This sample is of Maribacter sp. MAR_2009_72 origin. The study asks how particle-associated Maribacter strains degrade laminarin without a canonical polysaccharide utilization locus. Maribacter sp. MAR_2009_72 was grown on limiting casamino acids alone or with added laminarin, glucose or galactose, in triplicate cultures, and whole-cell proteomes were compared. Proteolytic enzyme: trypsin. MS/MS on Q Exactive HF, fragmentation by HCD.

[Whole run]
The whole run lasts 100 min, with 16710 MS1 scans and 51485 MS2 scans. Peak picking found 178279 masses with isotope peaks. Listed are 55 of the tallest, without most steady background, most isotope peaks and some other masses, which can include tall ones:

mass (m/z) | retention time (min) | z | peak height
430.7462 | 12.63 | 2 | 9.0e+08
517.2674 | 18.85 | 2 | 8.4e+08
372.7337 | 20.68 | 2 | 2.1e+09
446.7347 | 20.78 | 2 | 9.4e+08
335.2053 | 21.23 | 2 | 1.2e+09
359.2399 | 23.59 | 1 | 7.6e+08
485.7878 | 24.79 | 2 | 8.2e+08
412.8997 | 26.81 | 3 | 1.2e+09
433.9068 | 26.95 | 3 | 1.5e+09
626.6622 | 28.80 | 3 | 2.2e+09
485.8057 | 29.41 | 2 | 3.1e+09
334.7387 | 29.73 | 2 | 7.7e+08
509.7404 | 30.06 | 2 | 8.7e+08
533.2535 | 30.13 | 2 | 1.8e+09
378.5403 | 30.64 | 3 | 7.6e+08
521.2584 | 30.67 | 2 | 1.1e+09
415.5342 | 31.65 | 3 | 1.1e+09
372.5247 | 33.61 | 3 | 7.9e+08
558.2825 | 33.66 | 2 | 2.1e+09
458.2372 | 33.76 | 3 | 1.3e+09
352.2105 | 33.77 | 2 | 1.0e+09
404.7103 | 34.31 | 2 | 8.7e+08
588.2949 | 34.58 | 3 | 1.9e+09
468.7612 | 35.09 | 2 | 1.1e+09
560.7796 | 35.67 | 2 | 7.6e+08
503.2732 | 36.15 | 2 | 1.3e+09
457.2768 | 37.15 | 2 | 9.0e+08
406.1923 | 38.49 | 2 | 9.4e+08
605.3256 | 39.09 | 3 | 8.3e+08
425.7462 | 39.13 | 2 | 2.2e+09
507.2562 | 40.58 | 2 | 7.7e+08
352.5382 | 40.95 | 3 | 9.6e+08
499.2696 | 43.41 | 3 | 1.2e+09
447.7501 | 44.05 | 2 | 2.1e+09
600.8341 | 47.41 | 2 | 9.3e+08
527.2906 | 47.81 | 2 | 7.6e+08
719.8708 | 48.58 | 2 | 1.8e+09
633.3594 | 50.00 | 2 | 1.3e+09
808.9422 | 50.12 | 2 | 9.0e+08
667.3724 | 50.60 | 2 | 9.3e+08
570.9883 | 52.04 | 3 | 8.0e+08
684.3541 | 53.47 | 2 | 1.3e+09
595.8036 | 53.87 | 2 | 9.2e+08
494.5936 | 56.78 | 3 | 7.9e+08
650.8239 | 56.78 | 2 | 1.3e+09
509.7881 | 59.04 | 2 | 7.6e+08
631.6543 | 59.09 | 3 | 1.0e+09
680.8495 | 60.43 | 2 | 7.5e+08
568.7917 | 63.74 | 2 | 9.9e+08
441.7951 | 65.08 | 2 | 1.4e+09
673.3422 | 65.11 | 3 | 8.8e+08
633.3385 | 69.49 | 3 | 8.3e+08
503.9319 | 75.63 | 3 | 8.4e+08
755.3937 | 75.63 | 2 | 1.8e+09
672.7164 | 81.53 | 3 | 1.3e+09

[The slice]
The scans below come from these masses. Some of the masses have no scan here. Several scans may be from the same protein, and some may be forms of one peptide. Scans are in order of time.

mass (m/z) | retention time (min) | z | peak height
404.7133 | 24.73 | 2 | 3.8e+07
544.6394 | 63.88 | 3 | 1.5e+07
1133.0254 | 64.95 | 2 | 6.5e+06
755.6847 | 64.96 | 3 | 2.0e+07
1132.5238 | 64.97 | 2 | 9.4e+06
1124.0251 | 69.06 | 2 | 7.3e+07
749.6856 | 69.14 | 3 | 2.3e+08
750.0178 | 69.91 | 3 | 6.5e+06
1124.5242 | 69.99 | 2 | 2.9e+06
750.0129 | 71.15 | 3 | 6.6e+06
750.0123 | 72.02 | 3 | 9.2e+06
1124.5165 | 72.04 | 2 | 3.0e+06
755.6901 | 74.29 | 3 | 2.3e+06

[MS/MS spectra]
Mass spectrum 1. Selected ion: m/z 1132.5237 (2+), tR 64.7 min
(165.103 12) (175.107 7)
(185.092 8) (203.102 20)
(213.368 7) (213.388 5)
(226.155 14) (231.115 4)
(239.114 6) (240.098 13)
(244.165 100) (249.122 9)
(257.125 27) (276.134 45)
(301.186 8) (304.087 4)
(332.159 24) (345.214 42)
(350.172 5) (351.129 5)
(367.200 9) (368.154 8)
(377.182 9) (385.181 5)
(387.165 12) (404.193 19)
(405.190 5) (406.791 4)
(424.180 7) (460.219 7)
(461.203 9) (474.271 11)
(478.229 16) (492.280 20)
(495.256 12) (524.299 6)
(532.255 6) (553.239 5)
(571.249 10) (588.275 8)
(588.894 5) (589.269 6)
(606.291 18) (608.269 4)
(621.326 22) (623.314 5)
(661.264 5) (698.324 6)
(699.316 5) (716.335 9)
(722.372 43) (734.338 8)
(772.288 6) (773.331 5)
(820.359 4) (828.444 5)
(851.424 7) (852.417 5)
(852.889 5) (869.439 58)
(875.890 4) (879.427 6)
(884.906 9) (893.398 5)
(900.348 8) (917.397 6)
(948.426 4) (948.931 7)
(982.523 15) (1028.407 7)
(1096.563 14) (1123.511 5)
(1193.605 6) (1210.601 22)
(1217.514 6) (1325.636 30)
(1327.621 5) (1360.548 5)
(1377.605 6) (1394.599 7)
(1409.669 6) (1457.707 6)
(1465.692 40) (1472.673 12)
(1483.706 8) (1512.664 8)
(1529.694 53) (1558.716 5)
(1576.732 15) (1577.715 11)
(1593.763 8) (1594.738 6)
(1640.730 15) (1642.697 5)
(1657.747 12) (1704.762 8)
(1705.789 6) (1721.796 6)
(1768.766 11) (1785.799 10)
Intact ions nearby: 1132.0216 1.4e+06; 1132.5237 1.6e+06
Assigned peaks: 244.17 = y2; 345.21 = y3; 492.28 = y4; 621.33 = y5; 722.37 = y6; 869.44 = y7; 982.52 = y8; 1096.56 = y9; 1210.60 = y10; 1325.64 = y11; 1472.67 = y12; 1529.69 = y13; 1657.75 = y14; 1785.80 = y15; 893.40 = y15++; 203.10 = b2; 350.17 = b3; 478.23 = b4; 606.29 = b5; 734.34 = b6; 1394.60 = b12; 1642.70 = b14; 226.16 = y2-H2O; 474.27 = y4-H2O; 851.42 = y7-H2O; 852.42 = y7-NH3; 1465.69 = y13-CH4SO; 1512.66 = y13-NH3; 1640.73 = y14-NH3; 1768.77 = y15-NH3; 884.91 = y15-NH3++; 948.43 = y16-H2O++; 948.93 = y16-NH3++; 185.09 = b2-H2O; 332.16 = b3-H2O; 460.22 = b4-H2O; 461.20 = b4-NH3; 588.28 = b5-H2O; 589.27 = b5-NH3; 716.34 = b6-H2O; 1217.51 = b11-CH4SO; 175.11 = a2; 1123.51 = p-NH3++; 249.12 = int(TF); 257.13 = int(QQ); 276.13 = int(FQ); 377.18 = int(TFQ); 385.18 = int(QQQ); 404.19 = int(FQQ); 532.26 = int(FQQQ)
Possible identities:
1. TTFQQQGM[+15.9949]DNNIFTEFTPK picked at isotope +1 | firm, 99%

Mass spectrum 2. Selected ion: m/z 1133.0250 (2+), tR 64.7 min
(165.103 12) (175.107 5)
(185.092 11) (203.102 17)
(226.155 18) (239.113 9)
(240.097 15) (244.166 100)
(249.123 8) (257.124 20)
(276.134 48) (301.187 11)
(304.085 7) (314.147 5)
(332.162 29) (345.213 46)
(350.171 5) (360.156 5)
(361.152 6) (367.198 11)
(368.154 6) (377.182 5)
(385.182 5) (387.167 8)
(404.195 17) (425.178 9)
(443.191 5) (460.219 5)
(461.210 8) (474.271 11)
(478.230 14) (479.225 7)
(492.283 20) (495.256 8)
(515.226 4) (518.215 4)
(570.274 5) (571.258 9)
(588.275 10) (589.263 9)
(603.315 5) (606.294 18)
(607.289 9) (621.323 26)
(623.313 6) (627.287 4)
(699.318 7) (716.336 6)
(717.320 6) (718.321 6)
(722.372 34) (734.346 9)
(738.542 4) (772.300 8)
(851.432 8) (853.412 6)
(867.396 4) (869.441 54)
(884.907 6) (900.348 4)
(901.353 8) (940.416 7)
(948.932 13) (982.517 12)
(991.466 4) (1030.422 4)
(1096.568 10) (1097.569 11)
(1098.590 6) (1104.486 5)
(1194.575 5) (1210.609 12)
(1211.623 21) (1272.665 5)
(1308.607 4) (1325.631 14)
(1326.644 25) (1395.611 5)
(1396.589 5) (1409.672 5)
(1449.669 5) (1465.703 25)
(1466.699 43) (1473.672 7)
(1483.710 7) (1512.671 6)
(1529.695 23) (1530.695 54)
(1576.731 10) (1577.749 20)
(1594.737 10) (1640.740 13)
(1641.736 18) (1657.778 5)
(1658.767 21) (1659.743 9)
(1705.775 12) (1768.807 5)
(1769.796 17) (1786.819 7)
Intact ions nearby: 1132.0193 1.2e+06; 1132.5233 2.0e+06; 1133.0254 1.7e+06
Assigned peaks: 244.17 = y2; 345.21 = y3; 492.28 = y4; 621.32 = y5; 722.37 = y6; 869.44 = y7; 982.52 = y8; 1096.57 = y9; 1210.61 = y10; 1325.63 = y11; 1529.70 = y13; 203.10 = b2; 350.17 = b3; 478.23 = b4; 606.29 = b5; 734.35 = b6; 226.16 = y2-H2O; 474.27 = y4-H2O; 603.32 = y5-H2O; 851.43 = y7-H2O; 1308.61 = y11-NH3; 1465.70 = y13-CH4SO; 1512.67 = y13-NH3; 1640.74 = y14-NH3; 948.93 = y16-NH3++; 185.09 = b2-H2O; 332.16 = b3-H2O; 460.22 = b4-H2O; 588.28 = b5-H2O; 589.26 = b5-NH3; 716.34 = b6-H2O; 717.32 = b6-NH3; 175.11 = a2; 249.12 = int(TF); 257.12 = int(QQ); 276.13 = int(FQ); 314.15 = int(QQG); 377.18 = int(TFQ); 385.18 = int(QQQ); 404.20 = int(FQQ); 718.32 = b6-NH3 isotope; 1097.57 = y9 isotope; 1211.62 = y10 isotope; 1326.64 = y11 isotope; 1466.70 = y13-CH4SO isotope; 1530.70 = y13 isotope; 1641.74 = y14-NH3 isotope
Possible identities:
1. TTFQQQGM[+15.9949]DNNIFTEFTPK picked at isotope +2 | firm, 99%

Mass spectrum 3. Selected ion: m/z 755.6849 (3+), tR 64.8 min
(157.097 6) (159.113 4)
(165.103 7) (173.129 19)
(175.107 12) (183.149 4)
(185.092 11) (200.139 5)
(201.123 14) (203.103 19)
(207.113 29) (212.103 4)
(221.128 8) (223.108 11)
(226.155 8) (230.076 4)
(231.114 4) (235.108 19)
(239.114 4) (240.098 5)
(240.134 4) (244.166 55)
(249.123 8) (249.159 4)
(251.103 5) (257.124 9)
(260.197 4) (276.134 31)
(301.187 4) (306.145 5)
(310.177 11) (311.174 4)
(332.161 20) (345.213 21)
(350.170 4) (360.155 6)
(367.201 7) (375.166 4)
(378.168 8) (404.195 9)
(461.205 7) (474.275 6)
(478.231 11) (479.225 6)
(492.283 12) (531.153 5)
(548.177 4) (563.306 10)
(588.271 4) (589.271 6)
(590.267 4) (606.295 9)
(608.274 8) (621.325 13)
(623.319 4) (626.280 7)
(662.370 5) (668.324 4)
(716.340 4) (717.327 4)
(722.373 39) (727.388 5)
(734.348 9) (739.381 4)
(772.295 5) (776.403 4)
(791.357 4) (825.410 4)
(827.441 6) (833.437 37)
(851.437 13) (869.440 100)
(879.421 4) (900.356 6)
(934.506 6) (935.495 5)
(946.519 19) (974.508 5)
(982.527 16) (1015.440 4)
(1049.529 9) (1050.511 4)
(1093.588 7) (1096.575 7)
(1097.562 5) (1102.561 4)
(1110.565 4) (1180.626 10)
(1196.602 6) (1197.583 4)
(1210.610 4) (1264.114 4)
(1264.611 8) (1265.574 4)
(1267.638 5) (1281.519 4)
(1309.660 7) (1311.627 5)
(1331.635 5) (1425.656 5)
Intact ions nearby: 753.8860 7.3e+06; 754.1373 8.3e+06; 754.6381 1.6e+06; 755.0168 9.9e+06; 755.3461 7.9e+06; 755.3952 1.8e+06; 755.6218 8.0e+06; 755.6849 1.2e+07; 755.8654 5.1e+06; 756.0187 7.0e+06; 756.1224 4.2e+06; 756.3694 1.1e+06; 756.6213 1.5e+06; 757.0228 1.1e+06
Assigned peaks: 244.17 = y2; 345.21 = y3; 492.28 = y4; 621.33 = y5; 722.37 = y6; 869.44 = y7; 982.53 = y8; 1096.58 = y9; 1210.61 = y10; 203.10 = b2; 350.17 = b3; 478.23 = b4; 606.30 = b5; 734.35 = b6; 1281.52 = b11; 226.16 = y2-H2O; 474.28 = y4-H2O; 851.44 = y7-H2O; 185.09 = b2-H2O; 332.16 = b3-H2O; 461.21 = b4-NH3; 716.34 = b6-H2O; 717.33 = b6-NH3; 175.11 = a2; 221.13 = int(TF-CO); 230.08 = int(DN); 231.11 = int(TF-H2O); 249.12 = int(TF); 257.12 = int(QQ); 276.13 = int(FQ); 360.16 = int(FTE-H2O); 378.17 = int(FTE); 404.20 = int(FQQ)
Possible identities:
1. TTFQQQGM[+15.9949]DNNIFTEFTPK picked at isotope +2 | firm, 99%

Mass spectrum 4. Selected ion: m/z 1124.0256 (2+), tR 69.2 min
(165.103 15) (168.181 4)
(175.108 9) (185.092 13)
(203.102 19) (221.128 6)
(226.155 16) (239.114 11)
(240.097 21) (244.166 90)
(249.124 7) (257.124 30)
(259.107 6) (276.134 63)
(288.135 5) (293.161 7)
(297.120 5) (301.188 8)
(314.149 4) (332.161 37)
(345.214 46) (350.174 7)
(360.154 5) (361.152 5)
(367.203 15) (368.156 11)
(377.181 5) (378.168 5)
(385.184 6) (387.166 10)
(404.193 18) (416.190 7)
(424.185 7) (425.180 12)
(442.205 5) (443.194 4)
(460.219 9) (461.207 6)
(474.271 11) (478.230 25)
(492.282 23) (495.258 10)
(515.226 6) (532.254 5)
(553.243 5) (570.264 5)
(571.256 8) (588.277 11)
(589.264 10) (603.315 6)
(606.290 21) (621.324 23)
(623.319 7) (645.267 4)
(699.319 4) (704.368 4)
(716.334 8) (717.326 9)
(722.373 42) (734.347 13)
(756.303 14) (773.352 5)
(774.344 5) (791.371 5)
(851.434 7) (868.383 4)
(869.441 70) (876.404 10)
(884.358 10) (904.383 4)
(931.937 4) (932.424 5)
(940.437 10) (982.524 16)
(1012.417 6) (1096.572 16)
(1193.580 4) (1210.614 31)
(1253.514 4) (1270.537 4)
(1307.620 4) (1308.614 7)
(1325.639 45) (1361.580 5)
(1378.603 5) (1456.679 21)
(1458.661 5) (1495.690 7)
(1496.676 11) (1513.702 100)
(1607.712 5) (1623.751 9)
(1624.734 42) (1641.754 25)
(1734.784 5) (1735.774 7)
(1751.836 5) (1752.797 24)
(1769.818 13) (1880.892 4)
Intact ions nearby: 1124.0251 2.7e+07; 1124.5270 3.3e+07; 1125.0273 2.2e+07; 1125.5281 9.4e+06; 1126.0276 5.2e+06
Assigned peaks: 244.17 = y2; 345.21 = y3; 492.28 = y4; 621.32 = y5; 722.37 = y6; 869.44 = y7; 982.52 = y8; 1096.57 = y9; 1210.61 = y10; 1325.64 = y11; 1456.68 = y12; 1513.70 = y13; 1641.75 = y14; 1769.82 = y15; 203.10 = b2; 350.17 = b3; 478.23 = b4; 606.29 = b5; 734.35 = b6; 791.37 = b7; 1378.60 = b12; 226.16 = y2-H2O; 474.27 = y4-H2O; 603.32 = y5-H2O; 704.37 = y6-H2O; 851.43 = y7-H2O; 1193.58 = y10-NH3; 1307.62 = y11-H2O; 1308.61 = y11-NH3; 1495.69 = y13-H2O; 1496.68 = y13-NH3; 1623.75 = y14-H2O; 1624.73 = y14-NH3; 1752.80 = y15-NH3; 876.40 = y15-H2O++; 940.44 = y16-H2O++; 185.09 = b2-H2O; 332.16 = b3-H2O; 460.22 = b4-H2O; 461.21 = b4-NH3; 588.28 = b5-H2O; 589.26 = b5-NH3; 716.33 = b6-H2O; 717.33 = b6-NH3; 773.35 = b7-H2O; 774.34 = b7-NH3; 1361.58 = b12-NH3; 175.11 = a2; 221.13 = int(TF-CO); 249.12 = int(TF); 257.12 = int(QQ); 276.13 = int(FQ); 314.15 = int(QQG); 360.15 = int(FTE-H2O); 377.18 = int(TFQ); 378.17 = int(FTE); 385.18 = int(QQQ); 404.19 = int(FQQ); 442.21 = int(QQQG); 532.25 = int(FQQQ)
Possible identities:
1. TTFQQQGMDNNIFTEFTPK | firm, 99%

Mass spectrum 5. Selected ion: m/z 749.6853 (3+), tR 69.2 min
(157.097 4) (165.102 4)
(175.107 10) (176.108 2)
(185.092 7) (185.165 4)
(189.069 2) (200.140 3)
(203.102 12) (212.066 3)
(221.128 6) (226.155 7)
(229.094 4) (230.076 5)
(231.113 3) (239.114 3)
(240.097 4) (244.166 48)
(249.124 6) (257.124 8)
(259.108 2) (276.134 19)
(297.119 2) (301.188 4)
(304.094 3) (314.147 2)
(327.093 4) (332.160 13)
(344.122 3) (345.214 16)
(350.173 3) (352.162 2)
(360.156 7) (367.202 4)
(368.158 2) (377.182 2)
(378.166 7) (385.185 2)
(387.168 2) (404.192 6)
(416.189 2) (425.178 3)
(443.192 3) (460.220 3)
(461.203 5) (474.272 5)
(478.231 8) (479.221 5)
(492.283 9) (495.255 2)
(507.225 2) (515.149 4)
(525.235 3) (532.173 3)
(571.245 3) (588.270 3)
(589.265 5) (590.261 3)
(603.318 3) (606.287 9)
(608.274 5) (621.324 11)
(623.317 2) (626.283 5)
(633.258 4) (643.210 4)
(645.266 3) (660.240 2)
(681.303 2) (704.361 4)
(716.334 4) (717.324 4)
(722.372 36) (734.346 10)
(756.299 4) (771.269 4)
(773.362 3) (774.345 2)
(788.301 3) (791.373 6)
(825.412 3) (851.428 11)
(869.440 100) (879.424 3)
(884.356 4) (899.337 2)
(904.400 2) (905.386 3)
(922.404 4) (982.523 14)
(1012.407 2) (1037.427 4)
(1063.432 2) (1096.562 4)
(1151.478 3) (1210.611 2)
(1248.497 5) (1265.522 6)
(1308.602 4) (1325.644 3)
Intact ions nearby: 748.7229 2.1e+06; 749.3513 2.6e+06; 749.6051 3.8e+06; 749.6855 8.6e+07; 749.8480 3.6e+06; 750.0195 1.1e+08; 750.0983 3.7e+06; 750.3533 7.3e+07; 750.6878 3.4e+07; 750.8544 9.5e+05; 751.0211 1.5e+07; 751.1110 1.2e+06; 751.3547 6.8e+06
The same neutral mass as scan 4, in a different charge state and at about the same time. Recurring here: that scan's y4, y5, y6, y7, y8, y9, y10 and y11.
Assigned peaks: 244.17 = y2; 345.21 = y3; 492.28 = y4; 621.32 = y5; 722.37 = y6; 869.44 = y7; 982.52 = y8; 1096.56 = y9; 1210.61 = y10; 1325.64 = y11; 203.10 = b2; 350.17 = b3; 478.23 = b4; 606.29 = b5; 734.35 = b6; 791.37 = b7; 922.40 = b8; 1037.43 = b9; 1151.48 = b10; 1265.52 = b11; 226.16 = y2-H2O; 474.27 = y4-H2O; 603.32 = y5-H2O; 704.36 = y6-H2O; 851.43 = y7-H2O; 1308.60 = y11-NH3; 185.09 = b2-H2O; 332.16 = b3-H2O; 460.22 = b4-H2O; 461.20 = b4-NH3; 589.27 = b5-NH3; 716.33 = b6-H2O; 717.32 = b6-NH3; 773.36 = b7-H2O; 774.35 = b7-NH3; 904.40 = b8-H2O; 905.39 = b8-NH3; 1248.50 = b11-NH3; 175.11 = a2; 189.07 = int(GM); 221.13 = int(TF-CO); 229.09 = int(NN); 230.08 = int(DN); 231.11 = int(TF-H2O); 249.12 = int(TF); 257.12 = int(QQ); 276.13 = int(FQ); 304.09 = int(GMD); 314.15 = int(QQG); 344.12 = int(DNN); 360.16 = int(FTE-H2O); 377.18 = int(TFQ); 378.17 = int(FTE); 385.19 = int(QQQ); 404.19 = int(FQQ); 525.24 = int(FTEF)
Possible identities:
1. TTFQQQGMDNNIFTEFTPK | firm, 99%

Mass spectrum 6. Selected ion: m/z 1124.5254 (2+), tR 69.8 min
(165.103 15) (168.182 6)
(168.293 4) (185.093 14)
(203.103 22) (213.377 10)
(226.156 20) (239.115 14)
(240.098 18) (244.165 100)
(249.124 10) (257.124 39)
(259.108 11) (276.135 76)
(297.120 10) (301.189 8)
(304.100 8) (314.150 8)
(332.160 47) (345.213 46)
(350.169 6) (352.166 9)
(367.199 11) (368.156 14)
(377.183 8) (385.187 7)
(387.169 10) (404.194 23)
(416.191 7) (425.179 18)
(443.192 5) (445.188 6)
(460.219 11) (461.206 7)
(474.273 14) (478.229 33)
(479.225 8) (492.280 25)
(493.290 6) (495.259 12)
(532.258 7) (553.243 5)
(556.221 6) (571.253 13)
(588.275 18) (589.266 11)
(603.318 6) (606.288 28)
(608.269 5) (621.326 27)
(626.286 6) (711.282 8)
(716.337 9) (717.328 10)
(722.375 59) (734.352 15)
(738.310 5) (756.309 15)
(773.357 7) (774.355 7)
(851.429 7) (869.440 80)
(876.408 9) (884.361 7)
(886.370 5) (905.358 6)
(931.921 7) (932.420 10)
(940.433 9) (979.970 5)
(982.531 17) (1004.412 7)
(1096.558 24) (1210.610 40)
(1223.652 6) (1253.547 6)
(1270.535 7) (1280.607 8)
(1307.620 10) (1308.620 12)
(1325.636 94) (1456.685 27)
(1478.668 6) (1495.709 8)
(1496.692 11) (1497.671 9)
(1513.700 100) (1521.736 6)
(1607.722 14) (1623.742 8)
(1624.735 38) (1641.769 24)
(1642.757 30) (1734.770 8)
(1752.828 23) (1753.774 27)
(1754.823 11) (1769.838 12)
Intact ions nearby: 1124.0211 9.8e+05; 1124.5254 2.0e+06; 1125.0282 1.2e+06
Assigned peaks: 244.17 = y2; 345.21 = y3; 492.28 = y4; 621.33 = y5; 722.38 = y6; 869.44 = y7; 982.53 = y8; 1096.56 = y9; 1210.61 = y10; 1325.64 = y11; 1456.69 = y12; 1513.70 = y13; 1641.77 = y14; 1769.84 = y15; 203.10 = b2; 350.17 = b3; 478.23 = b4; 606.29 = b5; 734.35 = b6; 226.16 = y2-H2O; 474.27 = y4-H2O; 603.32 = y5-H2O; 851.43 = y7-H2O; 1307.62 = y11-H2O; 1308.62 = y11-NH3; 1495.71 = y13-H2O; 1496.69 = y13-NH3; 1623.74 = y14-H2O; 1624.74 = y14-NH3; 876.41 = y15-H2O++; 940.43 = y16-H2O++; 185.09 = b2-H2O; 332.16 = b3-H2O; 460.22 = b4-H2O; 461.21 = b4-NH3; 588.28 = b5-H2O; 589.27 = b5-NH3; 716.34 = b6-H2O; 717.33 = b6-NH3; 773.36 = b7-H2O; 249.12 = int(TF); 257.12 = int(QQ); 276.14 = int(FQ); 377.18 = int(TFQ); 404.19 = int(FQQ); 445.19 = int(QQGM); 774.36 = b7-H2O isotope
Possible identities:
1. TTFQQQGMDNNIFTEFTPK picked at isotope +1 | firm, 99%

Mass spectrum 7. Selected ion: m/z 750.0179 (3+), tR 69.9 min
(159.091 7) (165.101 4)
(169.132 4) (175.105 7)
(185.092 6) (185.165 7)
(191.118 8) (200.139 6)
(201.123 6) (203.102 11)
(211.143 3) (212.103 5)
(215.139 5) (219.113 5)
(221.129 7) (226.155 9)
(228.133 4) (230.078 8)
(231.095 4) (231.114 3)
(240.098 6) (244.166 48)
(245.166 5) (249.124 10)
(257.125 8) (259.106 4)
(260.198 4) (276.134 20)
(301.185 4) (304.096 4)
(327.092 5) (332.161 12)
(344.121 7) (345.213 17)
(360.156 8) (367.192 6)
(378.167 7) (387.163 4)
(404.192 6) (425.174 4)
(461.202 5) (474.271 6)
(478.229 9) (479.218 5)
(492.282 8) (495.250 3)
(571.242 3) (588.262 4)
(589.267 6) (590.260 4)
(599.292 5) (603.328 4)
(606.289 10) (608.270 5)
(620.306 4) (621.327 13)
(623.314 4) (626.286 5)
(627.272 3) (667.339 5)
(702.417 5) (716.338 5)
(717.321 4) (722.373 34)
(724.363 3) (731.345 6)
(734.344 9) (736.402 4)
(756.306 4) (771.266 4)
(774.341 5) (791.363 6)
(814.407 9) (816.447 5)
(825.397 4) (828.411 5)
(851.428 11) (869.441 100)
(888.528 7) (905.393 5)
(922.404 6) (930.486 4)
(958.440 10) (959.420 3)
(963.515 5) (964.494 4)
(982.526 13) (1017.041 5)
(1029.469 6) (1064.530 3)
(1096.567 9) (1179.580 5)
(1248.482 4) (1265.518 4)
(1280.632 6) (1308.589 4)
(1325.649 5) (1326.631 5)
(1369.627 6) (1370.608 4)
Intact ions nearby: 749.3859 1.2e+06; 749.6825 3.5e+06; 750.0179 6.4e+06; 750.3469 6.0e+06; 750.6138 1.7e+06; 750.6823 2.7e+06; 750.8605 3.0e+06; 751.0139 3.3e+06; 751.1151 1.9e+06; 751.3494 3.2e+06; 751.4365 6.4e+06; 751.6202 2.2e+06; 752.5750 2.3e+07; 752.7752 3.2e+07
Assigned peaks: 244.17 = y2; 345.21 = y3; 492.28 = y4; 621.33 = y5; 722.37 = y6; 869.44 = y7; 982.53 = y8; 1096.57 = y9; 1325.65 = y11; 203.10 = b2; 478.23 = b4; 606.29 = b5; 734.34 = b6; 791.36 = b7; 922.40 = b8; 1265.52 = b11; 226.16 = y2-H2O; 474.27 = y4-H2O; 851.43 = y7-H2O; 185.09 = b2-H2O; 332.16 = b3-H2O; 461.20 = b4-NH3; 589.27 = b5-NH3; 716.34 = b6-H2O; 717.32 = b6-NH3; 774.34 = b7-NH3; 905.39 = b8-NH3; 1248.48 = b11-NH3; 175.11 = a2; 200.14 = int(NI-CO); 221.13 = int(TF-CO); 228.13 = int(NI); 230.08 = int(DN); 231.11 = int(TF-H2O); 249.12 = int(TF); 257.13 = int(QQ); 276.13 = int(FQ); 304.10 = int(GMD); 344.12 = int(DNN); 360.16 = int(FTE-H2O); 378.17 = int(FTE); 404.19 = int(FQQ)
Possible identities:
1. TTFQQQGMDNNIFTEFTPK picked at isotope +1 | firm, 98%

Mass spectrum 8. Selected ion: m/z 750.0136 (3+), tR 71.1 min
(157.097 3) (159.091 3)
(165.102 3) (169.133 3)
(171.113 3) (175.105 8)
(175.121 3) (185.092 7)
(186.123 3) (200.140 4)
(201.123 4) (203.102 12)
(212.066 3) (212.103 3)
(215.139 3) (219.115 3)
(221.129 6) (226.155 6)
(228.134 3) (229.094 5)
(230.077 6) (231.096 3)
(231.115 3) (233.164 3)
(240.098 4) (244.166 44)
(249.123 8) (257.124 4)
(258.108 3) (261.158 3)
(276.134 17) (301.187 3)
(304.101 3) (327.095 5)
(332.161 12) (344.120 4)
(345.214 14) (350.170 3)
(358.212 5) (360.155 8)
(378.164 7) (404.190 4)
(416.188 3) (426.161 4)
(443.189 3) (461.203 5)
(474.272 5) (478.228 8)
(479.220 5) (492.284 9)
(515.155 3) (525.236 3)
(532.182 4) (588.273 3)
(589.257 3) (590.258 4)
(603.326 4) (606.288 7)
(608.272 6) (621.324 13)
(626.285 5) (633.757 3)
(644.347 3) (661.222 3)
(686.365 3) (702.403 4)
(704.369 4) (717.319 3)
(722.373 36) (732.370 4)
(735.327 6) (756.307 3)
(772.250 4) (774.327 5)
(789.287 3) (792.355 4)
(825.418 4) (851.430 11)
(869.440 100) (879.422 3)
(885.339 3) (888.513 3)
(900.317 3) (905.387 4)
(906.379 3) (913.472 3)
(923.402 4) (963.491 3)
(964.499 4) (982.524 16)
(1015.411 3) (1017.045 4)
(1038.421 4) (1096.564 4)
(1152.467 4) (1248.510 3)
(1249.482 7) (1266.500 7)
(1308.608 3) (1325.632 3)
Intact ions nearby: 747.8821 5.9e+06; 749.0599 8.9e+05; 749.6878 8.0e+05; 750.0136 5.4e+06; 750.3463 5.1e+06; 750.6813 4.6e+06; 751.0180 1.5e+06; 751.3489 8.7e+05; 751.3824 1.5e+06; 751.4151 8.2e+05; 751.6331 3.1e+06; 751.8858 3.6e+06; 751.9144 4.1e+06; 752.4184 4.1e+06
Against scan 4, the neutral mass is about 0.98 Da heavier. Recurring here: that scan's y3, y4, y5, y6, y7, y8, y9 and y11. Shifted by that mass: that scan's b6 to 735.33, b7 to 792.36.
Assigned peaks: 244.17 = y2; 345.21 = y3; 492.28 = y4; 621.32 = y5; 722.37 = y6; 869.44 = y7; 982.52 = y8; 1096.56 = y9; 1325.63 = y11; 203.10 = b2; 350.17 = b3; 478.23 = b4; 606.29 = b5; 735.33 = b6; 792.36 = b7; 923.40 = b8; 1038.42 = b9; 1152.47 = b10; 1266.50 = b11; 226.16 = y2-H2O; 474.27 = y4-H2O; 603.33 = y5-H2O; 704.37 = y6-H2O; 851.43 = y7-H2O; 964.50 = y8-H2O; 1308.61 = y11-NH3; 185.09 = b2-H2O; 332.16 = b3-H2O; 461.20 = b4-NH3; 588.27 = b5-H2O; 589.26 = b5-NH3; 717.32 = b6-H2O; 774.33 = b7-H2O; 905.39 = b8-H2O; 906.38 = b8-NH3; 1248.51 = b11-H2O; 1249.48 = b11-NH3; 175.11 = a2; 200.14 = int(NI-CO); 221.13 = int(TF-CO); 228.13 = int(NI); 229.09 = int(NN); 230.08 = int(DN); 231.10 = int(TE); 231.12 = int(TF-H2O); 233.16 = int(IF-CO); 249.12 = int(TF); 257.12 = int(QQ); 258.11 = int(QQ[+0.9840]); 261.16 = int(IF); 276.13 = int(FQ); 344.12 = int(DNN); 360.16 = int(FTE-H2O); 378.16 = int(FTE); 404.19 = int(FQQ); 443.19 = int(QQQ[+0.9840]G); 525.24 = int(FTEF)
Possible identities:
1. TTFQQQ[+0.9840]GMDNNIFTEFTPK | good, 95%

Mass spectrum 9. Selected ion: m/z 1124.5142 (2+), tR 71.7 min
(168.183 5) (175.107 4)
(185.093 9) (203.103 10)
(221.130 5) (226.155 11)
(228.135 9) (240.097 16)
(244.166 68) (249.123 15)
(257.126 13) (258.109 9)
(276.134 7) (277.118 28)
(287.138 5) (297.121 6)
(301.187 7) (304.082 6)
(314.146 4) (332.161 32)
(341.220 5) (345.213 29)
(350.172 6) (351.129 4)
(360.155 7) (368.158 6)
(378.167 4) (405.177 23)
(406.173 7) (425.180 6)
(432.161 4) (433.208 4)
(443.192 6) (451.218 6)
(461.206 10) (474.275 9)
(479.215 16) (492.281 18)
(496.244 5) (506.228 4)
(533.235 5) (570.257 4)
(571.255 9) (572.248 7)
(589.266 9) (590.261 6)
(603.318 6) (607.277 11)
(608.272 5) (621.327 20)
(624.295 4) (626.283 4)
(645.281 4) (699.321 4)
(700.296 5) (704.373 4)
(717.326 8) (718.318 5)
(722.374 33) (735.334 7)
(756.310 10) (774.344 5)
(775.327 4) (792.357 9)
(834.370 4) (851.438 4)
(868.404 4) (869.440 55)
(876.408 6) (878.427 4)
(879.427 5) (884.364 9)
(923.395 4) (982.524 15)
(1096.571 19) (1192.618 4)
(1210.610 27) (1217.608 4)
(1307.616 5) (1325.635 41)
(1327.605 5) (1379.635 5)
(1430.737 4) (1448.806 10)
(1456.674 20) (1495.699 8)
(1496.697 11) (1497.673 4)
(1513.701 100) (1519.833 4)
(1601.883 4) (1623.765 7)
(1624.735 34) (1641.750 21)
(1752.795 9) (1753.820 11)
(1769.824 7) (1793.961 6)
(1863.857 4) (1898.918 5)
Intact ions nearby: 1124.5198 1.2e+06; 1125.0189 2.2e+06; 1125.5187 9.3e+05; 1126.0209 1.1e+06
The same neutral mass as scan 8, in a different charge state. A modification may sit on another residue here, which would move the fragments between the two sites. The peaks in common include scan 8's y3, y4, y5, y6, y7, y8, y9 and y11.
Assigned peaks: 244.17 = y2; 345.21 = y3; 492.28 = y4; 621.33 = y5; 722.37 = y6; 869.44 = y7; 982.52 = y8; 1096.57 = y9; 1210.61 = y10; 1325.64 = y11; 1456.67 = y12; 1513.70 = y13; 1641.75 = y14; 1769.82 = y15; 203.10 = b2; 350.17 = b3; 479.22 = b4; 607.28 = b5; 735.33 = b6; 792.36 = b7; 923.40 = b8; 226.16 = y2-H2O; 474.28 = y4-H2O; 603.32 = y5-H2O; 851.44 = y7-H2O; 1307.62 = y11-H2O; 1495.70 = y13-H2O; 1623.77 = y14-H2O; 1624.74 = y14-NH3; 1752.80 = y15-NH3; 876.41 = y15-H2O++; 185.09 = b2-H2O; 332.16 = b3-H2O; 461.21 = b4-H2O; 589.27 = b5-H2O; 717.33 = b6-H2O; 774.34 = b7-H2O; 775.33 = b7-NH3; 175.11 = a2; 451.22 = a4; 221.13 = int(TF-CO); 228.14 = int(NI); 249.12 = int(TF); 257.13 = int(QQ); 258.11 = int(Q[+0.9840]Q); 277.12 = int(FQ[+0.9840]); 314.15 = int(QQG); 360.16 = int(TFQ[+0.9840]-H2O); 378.17 = int(TFQ[+0.9840]); 405.18 = int(FQ[+0.9840]Q); 443.19 = int(Q[+0.9840]QQG); 506.23 = int(TFQ[+0.9840]Q); 533.24 = int(FQ[+0.9840]QQ); 1496.70 = y13-H2O isotope
Possible identities:
1. TTFQ[+0.9840]QQGMDNNIFTEFTPK | firm, 99%

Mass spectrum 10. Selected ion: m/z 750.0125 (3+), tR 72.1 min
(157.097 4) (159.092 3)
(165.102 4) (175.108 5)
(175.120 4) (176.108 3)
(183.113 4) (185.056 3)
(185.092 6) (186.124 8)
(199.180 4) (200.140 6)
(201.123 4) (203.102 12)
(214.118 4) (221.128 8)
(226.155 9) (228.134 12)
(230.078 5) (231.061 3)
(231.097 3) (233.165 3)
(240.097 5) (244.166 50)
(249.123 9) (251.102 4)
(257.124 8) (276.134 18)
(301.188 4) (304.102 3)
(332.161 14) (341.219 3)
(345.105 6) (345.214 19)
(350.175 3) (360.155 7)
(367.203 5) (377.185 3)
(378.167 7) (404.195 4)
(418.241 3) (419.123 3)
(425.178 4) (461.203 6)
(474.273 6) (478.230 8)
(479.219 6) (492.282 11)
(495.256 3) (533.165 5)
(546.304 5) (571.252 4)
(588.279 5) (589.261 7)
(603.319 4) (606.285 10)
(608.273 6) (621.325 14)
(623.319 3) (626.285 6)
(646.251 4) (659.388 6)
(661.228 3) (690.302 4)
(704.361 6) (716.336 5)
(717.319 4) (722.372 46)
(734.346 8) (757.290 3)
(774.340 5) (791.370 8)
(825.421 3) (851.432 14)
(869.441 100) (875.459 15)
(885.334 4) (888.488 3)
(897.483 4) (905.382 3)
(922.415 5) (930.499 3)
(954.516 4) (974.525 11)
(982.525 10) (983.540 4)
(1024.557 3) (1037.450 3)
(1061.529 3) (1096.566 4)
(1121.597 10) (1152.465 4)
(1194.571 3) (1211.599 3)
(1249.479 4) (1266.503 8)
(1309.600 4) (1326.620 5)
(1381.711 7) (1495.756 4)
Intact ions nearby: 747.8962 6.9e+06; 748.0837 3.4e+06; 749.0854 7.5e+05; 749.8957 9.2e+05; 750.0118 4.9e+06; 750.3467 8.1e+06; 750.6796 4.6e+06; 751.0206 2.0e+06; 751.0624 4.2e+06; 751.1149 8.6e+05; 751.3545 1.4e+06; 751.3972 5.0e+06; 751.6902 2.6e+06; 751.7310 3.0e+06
The same neutral mass as scan 9, in a different charge state and at about the same time. A modification may sit on another residue here, which would move the fragments between the two sites. The peaks in common include that scan's y2, y3, y4, y5, y6, y7, y8 and y9.
Assigned peaks: 244.17 = y2; 345.21 = y3; 492.28 = y4; 621.33 = y5; 722.37 = y6; 869.44 = y7; 982.53 = y8; 1096.57 = y9; 1211.60 = y10; 1326.62 = y11; 203.10 = b2; 350.18 = b3; 478.23 = b4; 606.29 = b5; 734.35 = b6; 791.37 = b7; 922.42 = b8; 1152.47 = b10; 1266.50 = b11; 226.16 = y2-H2O; 474.27 = y4-H2O; 603.32 = y5-H2O; 704.36 = y6-H2O; 851.43 = y7-H2O; 1194.57 = y10-NH3; 1309.60 = y11-NH3; 185.09 = b2-H2O; 332.16 = b3-H2O; 461.20 = b4-NH3; 588.28 = b5-H2O; 589.26 = b5-NH3; 716.34 = b6-H2O; 717.32 = b6-NH3; 774.34 = b7-NH3; 905.38 = b8-NH3; 1249.48 = b11-NH3; 175.11 = a2; 200.14 = int(NI-CO); 221.13 = int(TF-CO); 228.13 = int(NI); 230.08 = int(N[+0.9840]N); 231.06 = int(DN[+0.9840]); 231.10 = int(TE); 249.12 = int(TF); 257.12 = int(QQ); 276.13 = int(FQ); 345.11 = int(DN[+0.9840]N); 360.16 = int(FTE-H2O); 377.19 = int(TFQ); 378.17 = int(FTE); 404.20 = int(FQQ); 419.12 = int(GMDN[+0.9840])
Possible identities:
1. TTFQQQGMDN[+0.9840]NIFTEFTPK | good, 95%

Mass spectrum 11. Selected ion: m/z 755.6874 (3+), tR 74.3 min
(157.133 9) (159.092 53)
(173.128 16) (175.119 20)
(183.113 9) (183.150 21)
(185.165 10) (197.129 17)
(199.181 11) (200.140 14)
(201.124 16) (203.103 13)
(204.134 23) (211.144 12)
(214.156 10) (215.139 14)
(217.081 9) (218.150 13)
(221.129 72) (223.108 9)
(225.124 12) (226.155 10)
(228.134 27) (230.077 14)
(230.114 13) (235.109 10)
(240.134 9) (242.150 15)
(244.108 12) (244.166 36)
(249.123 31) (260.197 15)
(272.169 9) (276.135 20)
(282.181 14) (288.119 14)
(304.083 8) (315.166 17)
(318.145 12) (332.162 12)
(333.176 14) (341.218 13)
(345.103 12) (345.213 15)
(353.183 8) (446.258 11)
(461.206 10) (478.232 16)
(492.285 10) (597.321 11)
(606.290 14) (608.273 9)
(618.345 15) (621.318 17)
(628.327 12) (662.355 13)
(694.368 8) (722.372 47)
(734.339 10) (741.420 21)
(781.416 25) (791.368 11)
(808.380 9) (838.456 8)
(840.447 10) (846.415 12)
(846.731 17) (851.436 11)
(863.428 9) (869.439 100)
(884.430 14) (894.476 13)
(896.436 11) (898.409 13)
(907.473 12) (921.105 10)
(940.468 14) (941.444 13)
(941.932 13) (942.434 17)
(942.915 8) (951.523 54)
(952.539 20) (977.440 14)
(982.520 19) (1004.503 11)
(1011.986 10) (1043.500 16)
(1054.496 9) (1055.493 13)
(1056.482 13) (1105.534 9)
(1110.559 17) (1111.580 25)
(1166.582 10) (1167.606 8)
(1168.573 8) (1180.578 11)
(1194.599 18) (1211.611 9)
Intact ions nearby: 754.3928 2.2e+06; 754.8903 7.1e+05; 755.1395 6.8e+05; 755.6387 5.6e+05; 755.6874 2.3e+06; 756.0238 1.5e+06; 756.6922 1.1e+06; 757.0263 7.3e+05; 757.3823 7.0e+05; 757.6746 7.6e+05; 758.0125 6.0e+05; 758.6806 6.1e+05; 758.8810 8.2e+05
Assigned peaks: 244.17 = y2; 345.21 = y3; 492.29 = y4; 621.32 = y5; 722.37 = y6; 869.44 = y7; 982.52 = y8; 203.10 = b2; 478.23 = b4; 606.29 = b5; 734.34 = b6; 791.37 = b7; 226.16 = y2-H2O; 353.18 = y6-NH3++; 851.44 = y7-H2O; 332.16 = b3-H2O; 461.21 = b4-NH3
Possible identities:
1. TTFQQQGM[+15.9949]DNNIFTEFTPK picked at isotope +2 | good, 95%

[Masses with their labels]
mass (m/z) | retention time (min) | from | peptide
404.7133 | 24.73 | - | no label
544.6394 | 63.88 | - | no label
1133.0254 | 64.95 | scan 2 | TTFQQQGM[+15.9949]DNNIFTEFTPK picked at isotope +2
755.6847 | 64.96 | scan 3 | TTFQQQGM[+15.9949]DNNIFTEFTPK picked at isotope +2
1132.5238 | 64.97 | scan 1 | TTFQQQGM[+15.9949]DNNIFTEFTPK picked at isotope +1
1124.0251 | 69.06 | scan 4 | TTFQQQGMDNNIFTEFTPK
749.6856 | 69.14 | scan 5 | TTFQQQGMDNNIFTEFTPK
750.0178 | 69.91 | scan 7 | TTFQQQGMDNNIFTEFTPK picked at isotope +1
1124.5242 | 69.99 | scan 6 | TTFQQQGMDNNIFTEFTPK picked at isotope +1
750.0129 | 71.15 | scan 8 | TTFQQQ[+0.9840]GMDNNIFTEFTPK
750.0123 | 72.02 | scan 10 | TTFQQQGMDN[+0.9840]NIFTEFTPK
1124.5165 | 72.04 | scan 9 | TTFQ[+0.9840]QQGMDNNIFTEFTPK
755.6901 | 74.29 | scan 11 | TTFQQQGM[+15.9949]DNNIFTEFTPK picked at isotope +2